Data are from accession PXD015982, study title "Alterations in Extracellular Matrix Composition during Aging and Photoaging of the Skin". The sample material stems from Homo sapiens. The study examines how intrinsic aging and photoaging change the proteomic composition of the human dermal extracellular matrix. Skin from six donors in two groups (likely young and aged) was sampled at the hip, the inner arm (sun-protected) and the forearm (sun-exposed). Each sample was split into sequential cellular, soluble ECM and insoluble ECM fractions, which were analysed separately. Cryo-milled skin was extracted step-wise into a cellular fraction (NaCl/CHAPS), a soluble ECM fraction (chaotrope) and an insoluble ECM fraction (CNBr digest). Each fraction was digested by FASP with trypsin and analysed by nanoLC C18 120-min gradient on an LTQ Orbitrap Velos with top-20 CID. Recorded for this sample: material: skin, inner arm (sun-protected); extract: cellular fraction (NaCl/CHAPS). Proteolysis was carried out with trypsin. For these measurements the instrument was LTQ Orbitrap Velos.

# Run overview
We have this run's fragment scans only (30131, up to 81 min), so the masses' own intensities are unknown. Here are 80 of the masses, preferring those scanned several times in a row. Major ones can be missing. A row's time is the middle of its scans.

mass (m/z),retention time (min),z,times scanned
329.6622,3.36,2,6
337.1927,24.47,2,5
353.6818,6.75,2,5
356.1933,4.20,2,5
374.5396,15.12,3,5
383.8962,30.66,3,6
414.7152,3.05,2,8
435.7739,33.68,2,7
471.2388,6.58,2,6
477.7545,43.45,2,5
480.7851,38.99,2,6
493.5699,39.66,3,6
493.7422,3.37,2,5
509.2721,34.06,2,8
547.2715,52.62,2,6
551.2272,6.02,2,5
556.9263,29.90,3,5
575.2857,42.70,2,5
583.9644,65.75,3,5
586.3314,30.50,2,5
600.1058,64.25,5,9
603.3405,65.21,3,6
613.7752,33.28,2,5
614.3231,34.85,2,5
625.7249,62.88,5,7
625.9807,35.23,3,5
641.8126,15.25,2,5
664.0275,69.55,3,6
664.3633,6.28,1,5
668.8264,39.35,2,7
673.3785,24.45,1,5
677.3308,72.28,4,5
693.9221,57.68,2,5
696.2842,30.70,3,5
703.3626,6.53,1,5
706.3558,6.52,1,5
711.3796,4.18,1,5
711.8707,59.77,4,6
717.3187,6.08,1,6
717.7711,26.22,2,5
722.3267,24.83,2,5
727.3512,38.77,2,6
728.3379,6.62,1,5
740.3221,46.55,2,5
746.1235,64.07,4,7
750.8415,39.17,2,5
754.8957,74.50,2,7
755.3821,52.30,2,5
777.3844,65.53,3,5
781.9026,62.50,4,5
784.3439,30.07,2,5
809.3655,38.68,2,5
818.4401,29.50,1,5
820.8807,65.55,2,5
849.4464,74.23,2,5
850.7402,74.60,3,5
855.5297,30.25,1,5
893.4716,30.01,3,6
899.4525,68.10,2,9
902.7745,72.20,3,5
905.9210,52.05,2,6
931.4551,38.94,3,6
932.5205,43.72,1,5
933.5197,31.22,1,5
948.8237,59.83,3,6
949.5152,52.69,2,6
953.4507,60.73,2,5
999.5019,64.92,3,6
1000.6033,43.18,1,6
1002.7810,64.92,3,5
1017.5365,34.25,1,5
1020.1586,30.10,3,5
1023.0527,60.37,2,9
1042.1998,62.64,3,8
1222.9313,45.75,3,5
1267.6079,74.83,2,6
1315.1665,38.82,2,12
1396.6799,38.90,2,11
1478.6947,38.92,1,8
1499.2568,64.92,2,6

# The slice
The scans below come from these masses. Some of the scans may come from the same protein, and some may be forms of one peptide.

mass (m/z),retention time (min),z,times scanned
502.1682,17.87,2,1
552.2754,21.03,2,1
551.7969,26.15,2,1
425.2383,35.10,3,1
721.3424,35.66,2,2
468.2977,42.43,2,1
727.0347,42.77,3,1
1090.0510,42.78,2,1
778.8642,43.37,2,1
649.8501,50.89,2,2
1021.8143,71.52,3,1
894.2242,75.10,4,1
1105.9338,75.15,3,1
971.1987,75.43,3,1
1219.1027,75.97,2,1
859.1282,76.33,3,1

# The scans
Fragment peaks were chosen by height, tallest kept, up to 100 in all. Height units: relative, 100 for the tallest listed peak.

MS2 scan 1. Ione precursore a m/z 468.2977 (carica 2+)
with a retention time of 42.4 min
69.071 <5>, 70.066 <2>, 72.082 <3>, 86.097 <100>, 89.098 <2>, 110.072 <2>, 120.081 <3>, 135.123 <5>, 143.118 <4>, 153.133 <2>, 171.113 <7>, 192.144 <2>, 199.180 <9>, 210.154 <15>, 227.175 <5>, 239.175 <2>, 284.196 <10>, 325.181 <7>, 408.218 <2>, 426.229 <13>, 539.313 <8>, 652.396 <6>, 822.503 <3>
Assigned peaks: 153.13 [y1], 210.15 [y2], 325.18 [y3], 426.23 [y4], 539.31 [y5], 652.40 [y6], 822.50 [y8], 171.11 [b2], 284.20 [b3], 135.12 [y1-H2O], 192.14 [y2-H2O], 408.22 [y4-H2O], 143.12 [a2], 199.18 [int. IL-CO], 227.18 [int. IL], 86.10 [immonium L/I]
Likeliest peptide: IGILITDGK(+6)
Reliability: 0.99
Next best: n/a
Protein: Collagen alpha-1(XIV) chain (COL14A1, Q05707)

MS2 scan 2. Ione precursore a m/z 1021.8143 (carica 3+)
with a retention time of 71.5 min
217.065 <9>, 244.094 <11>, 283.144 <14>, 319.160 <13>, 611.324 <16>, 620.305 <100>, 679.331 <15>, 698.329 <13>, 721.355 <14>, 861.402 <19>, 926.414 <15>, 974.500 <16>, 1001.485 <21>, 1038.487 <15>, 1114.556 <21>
Assigned peaks: 319.16 [y3], 620.31 [y6], 721.36 [y7], 1038.49 [y10], 611.32 [b6], 1001.49 [b9], 1114.56 [b10], 679.33 [b12 2+], 861.40 [y9-CH4SO], 244.09 [int. EN]
Likeliest peptide: GVFHGIENFINEASYM(ox)SILGM(ox)TPGFGDK
Reliability: 0.90
Next best: n/a
Protein: Glutamate dehydrogenase 1, mitochondrial (GLUD1, P00367)

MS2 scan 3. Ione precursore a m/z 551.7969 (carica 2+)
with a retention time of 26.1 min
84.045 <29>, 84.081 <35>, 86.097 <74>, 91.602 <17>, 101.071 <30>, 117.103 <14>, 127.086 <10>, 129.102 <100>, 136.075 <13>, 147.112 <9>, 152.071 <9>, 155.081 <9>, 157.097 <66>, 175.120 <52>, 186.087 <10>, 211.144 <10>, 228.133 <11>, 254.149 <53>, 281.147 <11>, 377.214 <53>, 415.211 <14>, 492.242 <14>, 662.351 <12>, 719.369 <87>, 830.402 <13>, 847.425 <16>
Assigned peaks: 175.12 [y1], 377.21 [y3], 492.24 [y4], 662.35 [y6], 719.37 [y7], 847.43 [y8], 157.10 [b2], 830.40 [y8-NH3], 415.21 [y8-H2O 2+], 129.10 [a2], 186.09 [int. QG], 228.13 [int. VQ], 84.05 [immonium Q-NH3], 86.10 [immonium L/I], 101.07 [immonium Q]
Likeliest peptide: GVVQGGLDTTR
Reliability: 0.99
Next best: n/a
Protein: Perilipin-4 (PLIN4, Q96Q06)

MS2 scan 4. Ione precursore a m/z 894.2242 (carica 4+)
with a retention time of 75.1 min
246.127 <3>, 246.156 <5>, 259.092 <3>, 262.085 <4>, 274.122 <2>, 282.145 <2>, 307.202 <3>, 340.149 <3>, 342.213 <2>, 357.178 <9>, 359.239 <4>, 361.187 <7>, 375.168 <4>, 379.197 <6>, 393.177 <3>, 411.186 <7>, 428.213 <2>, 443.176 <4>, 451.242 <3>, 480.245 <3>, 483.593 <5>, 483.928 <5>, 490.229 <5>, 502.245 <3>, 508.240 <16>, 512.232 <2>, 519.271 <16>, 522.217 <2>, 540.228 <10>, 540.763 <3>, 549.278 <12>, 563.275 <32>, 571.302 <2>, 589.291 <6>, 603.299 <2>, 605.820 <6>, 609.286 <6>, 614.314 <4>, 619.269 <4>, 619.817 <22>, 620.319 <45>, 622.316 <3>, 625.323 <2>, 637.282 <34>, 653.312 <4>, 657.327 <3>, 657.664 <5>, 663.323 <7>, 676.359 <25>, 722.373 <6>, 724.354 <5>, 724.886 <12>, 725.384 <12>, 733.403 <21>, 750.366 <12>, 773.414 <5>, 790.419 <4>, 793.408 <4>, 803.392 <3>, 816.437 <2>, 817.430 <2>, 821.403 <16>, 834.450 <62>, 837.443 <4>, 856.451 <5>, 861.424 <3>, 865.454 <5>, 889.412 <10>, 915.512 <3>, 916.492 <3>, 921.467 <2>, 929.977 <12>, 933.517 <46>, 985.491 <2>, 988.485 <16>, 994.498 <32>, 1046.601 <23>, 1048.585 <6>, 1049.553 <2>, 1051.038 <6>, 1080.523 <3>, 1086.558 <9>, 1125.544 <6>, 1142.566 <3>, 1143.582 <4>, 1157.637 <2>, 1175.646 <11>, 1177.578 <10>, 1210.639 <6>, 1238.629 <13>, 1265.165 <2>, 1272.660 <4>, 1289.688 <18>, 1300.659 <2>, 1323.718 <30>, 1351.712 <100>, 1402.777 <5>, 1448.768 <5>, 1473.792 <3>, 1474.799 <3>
Assigned peaks: 246.16 [y2], 359.24 [y3], 519.27 [y4], 620.32 [y5], 733.40 [y6], 834.45 [y7], 933.52 [y8], 1046.60 [y9], 1175.65 [y10], 1289.69 [y11], 1402.78 [y12], 663.32 [b6], 889.41 [b8], 988.49 [b9], 1125.54 [b10], 563.28 [b10 2+], 1238.63 [b11], 619.82 [b11 2+], 1351.71 [b12], 676.36 [b12 2+], 451.24 [b12 3+], 1448.77 [b13], 724.89 [b13 2+], 483.59 [b13 3+], 773.41 [b14 2+], 865.45 [b16 2+], 929.98 [b17 2+], 994.50 [b18 2+], 1051.04 [b19 2+], 1086.56 [b20 2+], 342.21 [y3-NH3], 502.25 [y4-NH3], 816.44 [y7-H2O], 817.43 [y7-NH3], 915.51 [y8-H2O], 916.49 [y8-NH3], 1157.64 [y10-H2O], 1272.66 [y11-NH3], 856.45 [b16-H2O 2+], 921.47 [b17-NH3 2+], 985.49 [b18-H2O 2+], 861.42 [a8], 1210.64 [a11], 1323.72 [a12], 246.13 [int. C(cam)L-CO], 259.09 [int. EE], 262.09 [int. TC(cam)], 274.12 [int. C(cam)L], 282.15 [int. PPS], 357.18 [int. LNE], 375.17 [int. LTC(cam)], 379.20 [int. PPPS], 411.19 [int. PPSE], 428.21 [int. ALNE], 443.18 [int. PSEE], 508.24 [int. PPPSE], 540.23 [int. PPSEE], 637.28 [int. PPPSEE], 653.31 [int. PPSEEL], 483.93 [b13 3+ 13C], 725.38 [b13 2+ 13C]
Likeliest peptide: SGNTFRPEVHLLPPPSEELALNELVTLTC(cam)LAR
Reliability: 0.99
Next best: n/a
Protein: Immunoglobulin heavy constant alpha 1 (IGHA1, P01876) (or a close relative)

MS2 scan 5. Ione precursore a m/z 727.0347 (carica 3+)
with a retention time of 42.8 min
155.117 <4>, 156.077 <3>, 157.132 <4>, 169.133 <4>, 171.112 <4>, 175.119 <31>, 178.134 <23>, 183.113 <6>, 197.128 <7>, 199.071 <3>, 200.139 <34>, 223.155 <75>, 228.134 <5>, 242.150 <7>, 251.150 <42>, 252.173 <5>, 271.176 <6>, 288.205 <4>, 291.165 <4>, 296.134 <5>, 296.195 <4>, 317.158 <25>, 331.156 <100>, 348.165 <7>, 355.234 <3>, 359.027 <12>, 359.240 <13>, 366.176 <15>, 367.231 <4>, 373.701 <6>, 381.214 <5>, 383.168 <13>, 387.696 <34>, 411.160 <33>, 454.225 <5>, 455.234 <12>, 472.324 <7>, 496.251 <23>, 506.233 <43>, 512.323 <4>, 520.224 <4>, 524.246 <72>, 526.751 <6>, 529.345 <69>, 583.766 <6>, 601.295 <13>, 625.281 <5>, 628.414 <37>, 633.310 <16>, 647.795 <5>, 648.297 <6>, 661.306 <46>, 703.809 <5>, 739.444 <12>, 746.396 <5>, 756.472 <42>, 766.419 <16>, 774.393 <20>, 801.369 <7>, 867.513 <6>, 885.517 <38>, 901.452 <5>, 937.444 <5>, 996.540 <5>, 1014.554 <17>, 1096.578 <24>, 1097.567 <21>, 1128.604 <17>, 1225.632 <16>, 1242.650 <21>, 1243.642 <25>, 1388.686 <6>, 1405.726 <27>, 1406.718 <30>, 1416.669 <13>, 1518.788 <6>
Assigned peaks: 175.12 [y1], 288.21 [y2], 359.24 [y3], 472.32 [y4], 529.35 [y5], 628.41 [y6], 756.47 [y7], 885.52 [y8], 1014.55 [y9], 1128.60 [y10], 1242.65 [y11], 1518.79 [y13], 251.15 [b2], 366.18 [b3], 524.25 [b5], 661.31 [b6], 331.16 [b6 2+], 774.39 [b7], 387.70 [b7 2+], 937.44 [b8], 647.80 [b11 2+], 271.18 [y2-NH3], 512.32 [y5-NH3], 739.44 [y7-NH3], 867.51 [y8-H2O], 996.54 [y9-H2O], 1388.69 [y12-NH3], 348.17 [b3-H2O], 506.23 [b5-H2O], 703.81 [b12-NH3 2+], 223.16 [a2], 496.25 [a5], 633.31 [a6], 746.40 [a7], 171.11 [int. GL], 200.14 [int. QV-CO], 228.13 [int. QV], 242.15 [int. GLA], 296.13 [int. SAH], 355.23 [int. GLAI], 411.16 [int. DSAH], 648.30 [b11 2+ 13C]
Likeliest peptide: HIDSAHLYNNEEQVGLAIR
Reliability: 0.99
Next best: n/a
Protein: Aldo-keto reductase family 1 member C1 (AKR1C1, Q04828) (or a close relative)

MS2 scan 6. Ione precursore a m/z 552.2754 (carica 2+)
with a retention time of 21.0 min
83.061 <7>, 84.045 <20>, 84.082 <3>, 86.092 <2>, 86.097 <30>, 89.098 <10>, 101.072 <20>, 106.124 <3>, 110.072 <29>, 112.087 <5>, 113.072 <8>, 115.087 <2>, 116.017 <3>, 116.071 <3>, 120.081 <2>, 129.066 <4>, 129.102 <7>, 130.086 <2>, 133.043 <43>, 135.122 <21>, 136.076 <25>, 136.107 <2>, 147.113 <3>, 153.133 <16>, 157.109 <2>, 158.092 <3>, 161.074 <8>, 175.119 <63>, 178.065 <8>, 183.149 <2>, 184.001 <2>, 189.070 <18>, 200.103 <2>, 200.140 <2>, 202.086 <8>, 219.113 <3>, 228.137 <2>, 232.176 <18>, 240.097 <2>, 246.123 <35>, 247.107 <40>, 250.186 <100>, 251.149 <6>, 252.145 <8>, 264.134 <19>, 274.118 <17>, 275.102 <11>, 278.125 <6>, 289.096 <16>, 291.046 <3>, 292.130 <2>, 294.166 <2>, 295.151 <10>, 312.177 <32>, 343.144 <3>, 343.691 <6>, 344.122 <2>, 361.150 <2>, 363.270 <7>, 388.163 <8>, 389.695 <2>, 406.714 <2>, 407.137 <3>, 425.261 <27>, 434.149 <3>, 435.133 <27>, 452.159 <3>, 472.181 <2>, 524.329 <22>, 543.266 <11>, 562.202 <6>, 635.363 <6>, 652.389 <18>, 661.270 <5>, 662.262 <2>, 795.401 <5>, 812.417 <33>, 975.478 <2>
Assigned peaks: 175.12 [y1], 312.18 [y2], 425.26 [y3], 524.33 [y4], 652.39 [y5], 812.42 [y6], 406.71 [y6 2+], 975.48 [y7], 292.13 [b2], 452.16 [b3], 157.11 [y1-H2O], 158.09 [y1-NH3], 294.17 [y2-H2O], 295.15 [y2-NH3], 635.36 [y5-NH3], 274.12 [b2-H2O], 275.10 [b2-NH3], 434.15 [b3-H2O], 435.13 [b3-NH3], 562.20 [b4-H2O], 661.27 [b5-H2O], 662.26 [b5-NH3], 101.07 [a1], 264.13 [a2], 543.27 [prec-H2O 2+], 251.15 [int. IH], 289.10 [int. C(cam)Q], 388.16 [int. C(cam)QV], 84.05 [immonium Q-NH3], 86.10 [immonium L/I], 110.07 [immonium H], 112.09 [immonium R-NH3], 133.04 [immonium C(cam)], 136.08 [immonium Y]
Likeliest peptide: QYC(cam)QVIHR
Reliability: 0.99
Next best: n/a
Protein: Methanethiol oxidase (SELENBP1, Q13228)

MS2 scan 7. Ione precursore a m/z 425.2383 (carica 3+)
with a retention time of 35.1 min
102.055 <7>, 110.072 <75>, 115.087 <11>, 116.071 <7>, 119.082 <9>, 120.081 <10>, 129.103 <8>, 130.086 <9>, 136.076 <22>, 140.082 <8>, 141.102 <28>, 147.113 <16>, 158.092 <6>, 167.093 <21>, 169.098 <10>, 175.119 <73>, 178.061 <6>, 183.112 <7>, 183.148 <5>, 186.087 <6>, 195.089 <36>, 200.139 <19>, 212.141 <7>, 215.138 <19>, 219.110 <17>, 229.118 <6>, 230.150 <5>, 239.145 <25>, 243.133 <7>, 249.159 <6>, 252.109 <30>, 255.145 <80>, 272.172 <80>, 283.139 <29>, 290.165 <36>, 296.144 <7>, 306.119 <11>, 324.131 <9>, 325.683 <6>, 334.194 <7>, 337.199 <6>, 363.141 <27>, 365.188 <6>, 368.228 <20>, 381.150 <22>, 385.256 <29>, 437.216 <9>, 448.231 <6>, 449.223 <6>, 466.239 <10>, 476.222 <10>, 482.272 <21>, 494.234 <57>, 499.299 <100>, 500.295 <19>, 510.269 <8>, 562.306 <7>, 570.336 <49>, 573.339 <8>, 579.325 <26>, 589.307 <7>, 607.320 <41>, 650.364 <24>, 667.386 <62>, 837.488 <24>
Assigned peaks: 175.12 [y1], 272.17 [y2], 385.26 [y3], 499.30 [y4], 570.34 [y5], 667.39 [y6], 334.19 [y6 2+], 837.49 [y8], 243.13 [b2], 437.22 [b4], 219.11 [b4 2+], 494.23 [b5], 607.32 [b6], 158.09 [y1-NH3], 255.15 [y2-NH3], 368.23 [y3-NH3], 482.27 [y4-NH3], 650.36 [y6-NH3], 325.68 [y6-NH3 2+], 476.22 [b5-H2O], 589.31 [b6-H2O], 215.14 [a2], 466.24 [a5], 579.33 [a6], 141.10 [int. PA-CO], 167.09 [int. GH-CO], 169.10 [int. PA], 186.09 [int. AN], 195.09 [int. GH], 252.11 [int. GHG], 283.14 [int. PAN], 306.12 [int. EGH-H2O], 324.13 [int. EGH], 381.15 [int. EGHG], 102.06 [immonium E], 110.07 [immonium H]
Likeliest peptide: LEGHGLPANLPR
Reliability: 0.99
Next best: n/a
Protein: EH domain-containing protein 2 (EHD2, Q9NZN4)

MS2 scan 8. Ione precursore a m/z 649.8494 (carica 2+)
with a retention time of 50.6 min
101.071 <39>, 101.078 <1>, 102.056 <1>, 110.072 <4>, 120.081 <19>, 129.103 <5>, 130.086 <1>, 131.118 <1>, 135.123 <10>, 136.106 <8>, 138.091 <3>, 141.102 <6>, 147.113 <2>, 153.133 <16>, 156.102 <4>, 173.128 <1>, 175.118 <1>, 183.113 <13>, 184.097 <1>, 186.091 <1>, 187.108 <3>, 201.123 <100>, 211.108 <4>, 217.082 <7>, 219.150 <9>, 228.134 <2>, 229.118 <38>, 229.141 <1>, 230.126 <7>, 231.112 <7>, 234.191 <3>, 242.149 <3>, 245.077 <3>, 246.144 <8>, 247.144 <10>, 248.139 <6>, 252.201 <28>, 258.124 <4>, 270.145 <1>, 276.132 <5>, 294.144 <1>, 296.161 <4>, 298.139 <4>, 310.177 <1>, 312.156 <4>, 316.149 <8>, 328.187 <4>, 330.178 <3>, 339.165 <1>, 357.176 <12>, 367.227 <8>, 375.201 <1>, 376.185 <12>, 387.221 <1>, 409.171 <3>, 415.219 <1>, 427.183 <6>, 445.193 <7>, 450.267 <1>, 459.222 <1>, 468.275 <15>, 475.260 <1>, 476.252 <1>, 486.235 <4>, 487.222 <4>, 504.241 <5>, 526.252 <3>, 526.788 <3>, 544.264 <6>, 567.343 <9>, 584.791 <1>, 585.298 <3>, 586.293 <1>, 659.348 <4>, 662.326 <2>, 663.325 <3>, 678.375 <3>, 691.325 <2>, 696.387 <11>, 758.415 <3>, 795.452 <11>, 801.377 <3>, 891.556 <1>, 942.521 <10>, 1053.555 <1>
Assigned peaks: 153.13 [y1], 252.20 [y2], 367.23 [y3], 468.28 [y4], 567.34 [y5], 696.39 [y6], 795.45 [y7], 942.52 [y8], 229.12 [b2], 357.18 [b3], 504.24 [b4], 135.12 [y1-H2O], 136.11 [y1-NH3], 234.19 [y2-H2O], 450.27 [y4-H2O], 678.38 [y6-H2O], 1053.56 [y9-NH3], 526.79 [y9-H2O 2+], 211.11 [b2-H2O], 339.17 [b3-H2O], 486.24 [b4-H2O], 487.22 [b4-NH3], 585.30 [b5-H2O], 586.29 [b5-NH3], 201.12 [a2], 476.25 [a4], 217.08 [int. TD], 219.15 [int. FV-CO], 242.15 [int. LQ], 247.14 [int. FV], 248.14 [int. QF-CO], 276.13 [int. QF], 298.14 [int. VTD-H2O], 310.18 [int. VEV-H2O], 316.15 [int. VTD], 328.19 [int. VEV], 375.20 [int. QFV], 376.19 [int. FVE], 415.22 [int. VTDV], 445.19 [int. EVTD], 101.07 [immonium Q], 102.06 [immonium E], 120.08 [immonium F]
Likeliest peptide: DLQFVEVTDVK(+6)
Reliability: 0.99
Next best: n/a
Protein: Fibronectin (FN1, P02751)

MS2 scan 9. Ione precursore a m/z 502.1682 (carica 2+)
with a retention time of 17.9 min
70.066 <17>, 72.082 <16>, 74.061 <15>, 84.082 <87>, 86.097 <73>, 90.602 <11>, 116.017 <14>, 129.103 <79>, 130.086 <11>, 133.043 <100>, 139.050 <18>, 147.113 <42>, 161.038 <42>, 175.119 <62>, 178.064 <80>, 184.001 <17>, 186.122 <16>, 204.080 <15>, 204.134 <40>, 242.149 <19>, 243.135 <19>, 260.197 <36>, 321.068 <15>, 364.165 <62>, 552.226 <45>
Assigned peaks: 147.11 [y1], 204.13 [y2], 364.17 [y3], 552.23 [y5], 321.07 [b2], 129.10 [y1-H2O], 130.09 [y1-NH3], 186.12 [y2-H2O], 133.04 [a1], 84.08 [immonium K-NH3]
Likeliest peptide: C(cam)C(cam)MGMC(cam)GK
Reliability: 0.99
Next best: n/a
Protein: Antileukoproteinase (SLPI, P03973)

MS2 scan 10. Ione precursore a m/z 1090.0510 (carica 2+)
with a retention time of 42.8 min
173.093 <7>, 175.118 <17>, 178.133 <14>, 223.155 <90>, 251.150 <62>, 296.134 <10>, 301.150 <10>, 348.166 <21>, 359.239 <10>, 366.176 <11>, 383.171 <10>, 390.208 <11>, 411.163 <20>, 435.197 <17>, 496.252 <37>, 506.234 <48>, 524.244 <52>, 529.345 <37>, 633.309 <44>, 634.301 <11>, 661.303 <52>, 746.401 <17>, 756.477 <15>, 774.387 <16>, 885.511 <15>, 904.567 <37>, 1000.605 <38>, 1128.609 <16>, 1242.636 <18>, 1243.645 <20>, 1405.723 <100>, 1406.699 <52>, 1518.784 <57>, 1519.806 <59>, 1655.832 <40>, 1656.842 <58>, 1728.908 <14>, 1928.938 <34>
Same neutral mass as scan 5, in a different charge state and at about the same time. Shared peaks include that scan's b7, y1, y3, y5, y7, y8, y11 and y13.
Assigned peaks: 175.12 [y1], 359.24 [y3], 529.35 [y5], 756.48 [y7], 885.51 [y8], 1242.64 [y11], 1518.78 [y13], 1655.83 [y14], 1928.94 [y17], 251.15 [b2], 366.18 [b3], 524.24 [b5], 661.30 [b6], 774.39 [b7], 348.17 [b3-H2O], 435.20 [b4-H2O], 506.23 [b5-H2O], 223.16 [a2], 496.25 [a5], 633.31 [a6], 296.13 [int. SAH], 411.16 [int. DSAH], 1243.65 [y11 13C], 1656.84 [y14 13C]
Likeliest peptide: HIDSAHLYNNEEQVGLAIR
Reliability: 0.99
Next best: n/a
Protein: Aldo-keto reductase family 1 member C1 (AKR1C1, Q04828) (or a close relative)

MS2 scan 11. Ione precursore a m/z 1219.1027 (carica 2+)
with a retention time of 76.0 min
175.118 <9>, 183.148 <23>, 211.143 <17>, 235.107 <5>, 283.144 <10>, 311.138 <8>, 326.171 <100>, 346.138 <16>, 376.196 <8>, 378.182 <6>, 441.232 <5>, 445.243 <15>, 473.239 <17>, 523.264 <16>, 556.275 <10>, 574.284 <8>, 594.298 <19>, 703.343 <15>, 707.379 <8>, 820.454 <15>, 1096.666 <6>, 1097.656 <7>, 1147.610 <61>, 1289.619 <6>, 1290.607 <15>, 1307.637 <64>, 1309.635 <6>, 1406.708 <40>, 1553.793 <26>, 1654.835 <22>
Assigned peaks: 175.12 [y1], 376.20 [y3], 523.26 [y4], 594.30 [y5], 707.38 [y6], 820.45 [y7], 1147.61 [y10], 1307.64 [y11], 1406.71 [y12], 1553.79 [y13], 1654.84 [y14], 311.14 [b2], 1290.61 [b10], 1289.62 [y11-H2O], 283.14 [a2], 183.15 [int. PL-CO], 211.14 [int. PL], 235.11 [int. FS], 326.17 [int. PLD], 441.23 [int. PTEI], 473.24 [int. PLDF], 574.28 [int. PLDFT]
Likeliest peptide: FYPLDFTFVC(cam)PTEIIAFSNR
Reliability: 0.99
Next best: n/a
Protein: Peroxiredoxin-2 (PRDX2, P32119)

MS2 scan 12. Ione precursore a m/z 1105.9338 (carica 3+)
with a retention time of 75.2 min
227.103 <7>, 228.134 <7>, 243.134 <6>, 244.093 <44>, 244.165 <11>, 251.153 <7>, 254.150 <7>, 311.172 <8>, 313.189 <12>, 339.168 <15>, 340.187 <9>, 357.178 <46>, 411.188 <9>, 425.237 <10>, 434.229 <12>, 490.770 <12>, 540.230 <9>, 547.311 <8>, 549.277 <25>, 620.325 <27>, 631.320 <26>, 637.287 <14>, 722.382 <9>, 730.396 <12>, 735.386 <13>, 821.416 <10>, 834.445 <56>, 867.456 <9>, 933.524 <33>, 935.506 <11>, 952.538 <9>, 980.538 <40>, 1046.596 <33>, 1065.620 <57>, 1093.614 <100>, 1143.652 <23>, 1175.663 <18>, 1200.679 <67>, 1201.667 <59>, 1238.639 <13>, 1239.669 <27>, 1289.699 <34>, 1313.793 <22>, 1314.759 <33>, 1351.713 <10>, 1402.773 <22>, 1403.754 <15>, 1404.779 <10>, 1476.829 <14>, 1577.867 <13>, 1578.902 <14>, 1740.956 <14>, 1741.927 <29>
Relative to scan 4, this peptide measures about 258.09 Da lighter. The peaks in common include that scan's y5, y7, y8, y9, y10, y11 and y12. Shifted by that mass, divided by the ion's charge: that scan's b8 to 631.32 (b5 here), b9 to 730.40 (b6 here), b10 to 867.46 (b7 here), b10 2+ to 434.23 (b7 2+ here), b11 to 980.54 (b8 here).
Assigned peaks: 620.33 [y5], 834.45 [y7], 933.52 [y8], 1046.60 [y9], 1175.66 [y10], 1289.70 [y11], 1402.77 [y12], 631.32 [b5], 730.40 [b6], 867.46 [b7], 434.23 [b7 2+], 980.54 [b8], 490.77 [b8 2+], 1093.61 [b9], 547.31 [b9 2+], 357.18 [b6-NH3 2+], 952.54 [a8], 1065.62 [a9], 227.10 [int. PE], 228.13 [int. LN], 243.13 [int. EL], 244.09 [int. NE], 251.15 [int. HL], 411.19 [int. PPSE], 540.23 [int. PPSEE], 637.29 [int. PPPSEE]
Likeliest peptide: TFRPEVHLLPPPSEELALNELVTLTC(cam)LAR
Reliability: 0.90
Next best: n/a
Protein: Immunoglobulin heavy constant alpha 1 (IGHA1, P01876) (or a close relative)

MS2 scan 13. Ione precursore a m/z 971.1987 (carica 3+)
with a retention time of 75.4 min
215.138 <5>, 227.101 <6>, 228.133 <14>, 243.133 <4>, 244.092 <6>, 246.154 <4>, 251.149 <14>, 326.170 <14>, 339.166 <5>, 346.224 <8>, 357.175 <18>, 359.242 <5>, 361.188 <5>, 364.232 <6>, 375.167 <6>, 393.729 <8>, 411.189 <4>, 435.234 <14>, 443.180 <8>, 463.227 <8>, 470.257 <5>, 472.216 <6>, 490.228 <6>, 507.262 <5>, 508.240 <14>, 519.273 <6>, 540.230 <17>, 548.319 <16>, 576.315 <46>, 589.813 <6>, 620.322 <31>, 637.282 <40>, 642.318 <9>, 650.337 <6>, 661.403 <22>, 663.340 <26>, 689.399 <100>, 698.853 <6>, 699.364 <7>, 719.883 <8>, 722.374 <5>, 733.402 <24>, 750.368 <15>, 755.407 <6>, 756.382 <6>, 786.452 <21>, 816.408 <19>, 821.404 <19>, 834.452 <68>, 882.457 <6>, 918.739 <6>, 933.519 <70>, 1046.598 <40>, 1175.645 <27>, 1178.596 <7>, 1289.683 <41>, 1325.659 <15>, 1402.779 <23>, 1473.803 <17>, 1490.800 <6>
Relative to scan 12, the neutral mass is about 404.21 Da lighter. Shared peaks include scan 12's y5, y7, y8, y9, y10, y11 and y12. Moved by the same mass: scan 12's b9 to 689.40 (b6 here).
Assigned peaks: 246.15 [y2], 359.24 [y3], 519.27 [y4], 620.32 [y5], 733.40 [y6], 834.45 [y7], 933.52 [y8], 1046.60 [y9], 1175.65 [y10], 1289.68 [y11], 1402.78 [y12], 1473.80 [y13], 227.10 [b2], 326.17 [b3], 463.23 [b4], 576.32 [b5], 689.40 [b6], 786.45 [b7], 393.73 [b7 2+], 1325.66 [b12], 663.34 [b12 2+], 719.88 [b13 2+], 755.41 [b14 2+], 589.81 [b11-H2O 2+], 435.23 [a4], 548.32 [a5], 661.40 [a6], 215.14 [int. TL], 228.13 [int. LN], 243.13 [int. EL], 244.09 [int. NE], 251.15 [int. HL], 339.17 [int. LNE-H2O], 357.18 [int. LNE], 364.23 [int. HLL], 375.17 [int. LTC(cam)], 411.19 [int. PPSE], 443.18 [int. PSEE], 470.26 [int. LNEL], 508.24 [int. PPPSE], 540.23 [int. PPSEE], 637.28 [int. PPPSEE]
Likeliest peptide: PEVHLLPPPSEELALNELVTLTC(cam)LAR
Reliability: 0.90
Next best: n/a
Protein: Immunoglobulin heavy constant alpha 1 (IGHA1, P01876) (or a close relative)

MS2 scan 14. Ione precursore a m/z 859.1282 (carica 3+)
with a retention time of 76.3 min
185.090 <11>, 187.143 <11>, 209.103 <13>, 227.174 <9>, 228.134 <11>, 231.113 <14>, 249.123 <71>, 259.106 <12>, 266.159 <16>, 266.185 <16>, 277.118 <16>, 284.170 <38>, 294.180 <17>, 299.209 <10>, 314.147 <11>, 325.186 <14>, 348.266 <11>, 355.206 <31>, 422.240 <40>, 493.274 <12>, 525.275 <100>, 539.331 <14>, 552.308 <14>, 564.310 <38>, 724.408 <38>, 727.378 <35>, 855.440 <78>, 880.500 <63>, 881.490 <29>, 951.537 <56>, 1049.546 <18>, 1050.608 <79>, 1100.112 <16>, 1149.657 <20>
Assigned peaks: 284.17 [y2], 355.21 [y3], 539.33 [y5], 724.41 [y7], 880.50 [y9], 951.54 [y10], 1050.61 [y11], 1149.66 [y12], 1049.55 [y20 2+], 277.12 [b2], 266.16 [y2-H2O], 259.11 [b2-H2O], 249.12 [a2], 209.10 [int. AH], 228.13 [int. VAG]
Likeliest peptide: EFTPQMQAAYQKVVAGVANALAHK as its M+3 isotope
Reliability: 0.90
Next best: n/a
Protein: Hemoglobin subunit delta (HBD, P02042) (or a close relative)

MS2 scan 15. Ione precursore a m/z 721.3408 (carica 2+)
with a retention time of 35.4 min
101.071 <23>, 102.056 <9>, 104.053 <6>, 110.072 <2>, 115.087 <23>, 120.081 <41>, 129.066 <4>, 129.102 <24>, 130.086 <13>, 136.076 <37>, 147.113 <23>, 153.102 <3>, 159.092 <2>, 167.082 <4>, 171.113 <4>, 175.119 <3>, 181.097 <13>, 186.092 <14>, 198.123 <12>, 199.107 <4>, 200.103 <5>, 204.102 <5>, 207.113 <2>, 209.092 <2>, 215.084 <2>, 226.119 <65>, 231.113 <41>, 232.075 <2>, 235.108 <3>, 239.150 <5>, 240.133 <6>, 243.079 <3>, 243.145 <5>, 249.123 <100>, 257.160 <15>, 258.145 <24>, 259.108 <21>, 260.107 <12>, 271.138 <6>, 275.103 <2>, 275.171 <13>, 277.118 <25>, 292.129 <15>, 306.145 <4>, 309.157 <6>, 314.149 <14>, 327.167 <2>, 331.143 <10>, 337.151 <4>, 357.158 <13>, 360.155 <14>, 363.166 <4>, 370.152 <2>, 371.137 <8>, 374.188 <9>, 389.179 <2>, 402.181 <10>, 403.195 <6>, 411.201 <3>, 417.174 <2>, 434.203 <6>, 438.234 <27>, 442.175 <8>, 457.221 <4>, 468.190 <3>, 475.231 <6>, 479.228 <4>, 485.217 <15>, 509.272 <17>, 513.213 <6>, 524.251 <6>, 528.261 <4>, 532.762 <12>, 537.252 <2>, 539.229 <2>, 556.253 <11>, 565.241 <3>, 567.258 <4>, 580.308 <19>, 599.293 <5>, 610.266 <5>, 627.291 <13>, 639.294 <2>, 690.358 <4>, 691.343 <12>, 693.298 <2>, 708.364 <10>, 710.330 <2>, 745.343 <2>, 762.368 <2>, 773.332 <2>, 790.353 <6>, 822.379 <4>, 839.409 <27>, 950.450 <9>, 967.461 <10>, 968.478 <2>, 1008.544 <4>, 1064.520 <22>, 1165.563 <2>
Assigned peaks: 147.11 [y1], 275.17 [y2], 438.23 [y3], 509.27 [y4], 580.31 [y5], 708.36 [y6], 839.41 [y7], 967.46 [y8], 1064.52 [y9], 532.76 [y9 2+], 1165.56 [y10], 277.12 [b2], 129.10 [y1-H2O], 130.09 [y1-NH3], 257.16 [y2-H2O], 258.15 [y2-NH3], 691.34 [y6-NH3], 822.38 [y7-NH3], 524.25 [y9-NH3 2+], 259.11 [b2-H2O], 360.16 [b3-H2O], 102.06 [a1], 249.12 [a2], 171.11 [int. TP-CO], 181.10 [int. TP-H2O], 198.12 [int. PQ-CO], 199.11 [int. TP], 200.10 [int. QA], 207.11 [int. AY-CO], 226.12 [int. PQ], 235.11 [int. AY], 260.11 [int. QM], 271.14 [int. QAA], 292.13 [int. YQ], 306.15 [int. AAY], 309.16 [int. TPQ-H2O], 327.17 [int. TPQ], 331.14 [int. MQA], 357.16 [int. PQM], 363.17 [int. AYQ], 402.18 [int. MQAA], 434.20 [int. QAAY], 485.22 [int. PQMQ], 556.25 [int. PQMQA], 627.29 [int. PQMQAA], 101.07 [immonium Q], 104.05 [immonium M], 120.08 [immonium F], 136.08 [immonium Y]
Likeliest peptide: EFTPQMQAAYQK
Reliability: 0.99
Next best: n/a
Protein: Hemoglobin subunit delta (HBD, P02042) (or a close relative)

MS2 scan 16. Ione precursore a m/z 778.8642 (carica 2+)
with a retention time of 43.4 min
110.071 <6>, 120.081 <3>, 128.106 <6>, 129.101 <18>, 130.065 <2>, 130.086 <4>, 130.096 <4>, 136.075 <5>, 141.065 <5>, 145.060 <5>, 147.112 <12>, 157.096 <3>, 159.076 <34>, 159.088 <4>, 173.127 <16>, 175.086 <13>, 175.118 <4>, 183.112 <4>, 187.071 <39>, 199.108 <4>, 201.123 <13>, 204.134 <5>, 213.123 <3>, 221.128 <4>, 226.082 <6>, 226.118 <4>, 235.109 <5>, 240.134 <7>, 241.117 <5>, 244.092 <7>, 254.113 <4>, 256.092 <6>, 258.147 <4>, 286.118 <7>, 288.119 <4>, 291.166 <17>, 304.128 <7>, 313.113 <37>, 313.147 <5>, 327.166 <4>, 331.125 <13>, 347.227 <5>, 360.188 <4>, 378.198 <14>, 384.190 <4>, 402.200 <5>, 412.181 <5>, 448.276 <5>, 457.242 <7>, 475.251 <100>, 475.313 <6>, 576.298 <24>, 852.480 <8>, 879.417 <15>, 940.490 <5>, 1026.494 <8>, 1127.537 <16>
Assigned peaks: 147.11 [y1], 204.13 [y2], 291.17 [y3], 378.20 [y4], 475.25 [y5], 576.30 [y6], 879.42 [y8], 1026.49 [y9], 1127.54 [y10], 187.07 [b2], 331.13 [b4], 129.10 [y1-H2O], 130.09 [y1-NH3], 360.19 [y4-H2O], 457.24 [y5-H2O], 256.09 [b3-H2O], 313.11 [b4-H2O], 412.18 [b5-H2O], 159.08 [a2], 145.06 [int. SG], 157.10 [int. GV], 173.13 [int. VT-CO], 183.11 [int. VT-H2O], 199.11 [int. TP], 201.12 [int. VT], 286.12 [int. TW(ox)-H2O], 304.13 [int. TW(ox)], 120.08 [immonium F]
Likeliest peptide: DASGVTFTW(ox)TPSSGK
Reliability: 0.75
Next best: n/a
Protein: Immunoglobulin heavy constant alpha 1 (IGHA1, P01876), if the peptide is right

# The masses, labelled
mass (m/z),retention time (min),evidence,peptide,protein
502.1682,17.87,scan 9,C(cam)C(cam)MGMC(cam)GK,SLPI
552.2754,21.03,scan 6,QYC(cam)QVIHR,SELENBP1
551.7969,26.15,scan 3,GVVQGGLDTTR,PLIN4
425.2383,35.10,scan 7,LEGHGLPANLPR,EHD2
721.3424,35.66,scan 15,EFTPQMQAAYQK,HBD (or a close relative)
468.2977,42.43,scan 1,IGILITDGK(+6),COL14A1
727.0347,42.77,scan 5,HIDSAHLYNNEEQVGLAIR,AKR1C1 (or a close relative)
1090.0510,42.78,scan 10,HIDSAHLYNNEEQVGLAIR,AKR1C1 (or a close relative)
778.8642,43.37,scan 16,DASGVTFTW(ox)TPSSGK (uncertain),"IGHA1, if the peptide is right"
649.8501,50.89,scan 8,DLQFVEVTDVK(+6),FN1
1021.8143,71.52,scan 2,GVFHGIENFINEASYM(ox)SILGM(ox)TPGFGDK,GLUD1
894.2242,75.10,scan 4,SGNTFRPEVHLLPPPSEELALNELVTLTC(cam)LAR,IGHA1 (or a close relative)
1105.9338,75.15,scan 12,TFRPEVHLLPPPSEELALNELVTLTC(cam)LAR,IGHA1 (or a close relative)
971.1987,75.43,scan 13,PEVHLLPPPSEELALNELVTLTC(cam)LAR,IGHA1 (or a close relative)
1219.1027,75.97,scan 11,FYPLDFTFVC(cam)PTEIIAFSNR,PRDX2
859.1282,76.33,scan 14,EFTPQMQAAYQKVVAGVANALAHK as its M+3 isotope,HBD (or a close relative)

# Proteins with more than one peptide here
- Scans 4, 12 and 13: 3 peptides of Immunoglobulin heavy constant alpha 1 (IGHA1, P01876). These scans cover residues 222-253 of its 398 residues. Each could also come from a close relative. Scan 16 may belong here too.
- Scans 14 and 15: 2 peptides of Hemoglobin subunit delta (HBD, P02042). These scans cover residues 122-145 of its 147 residues.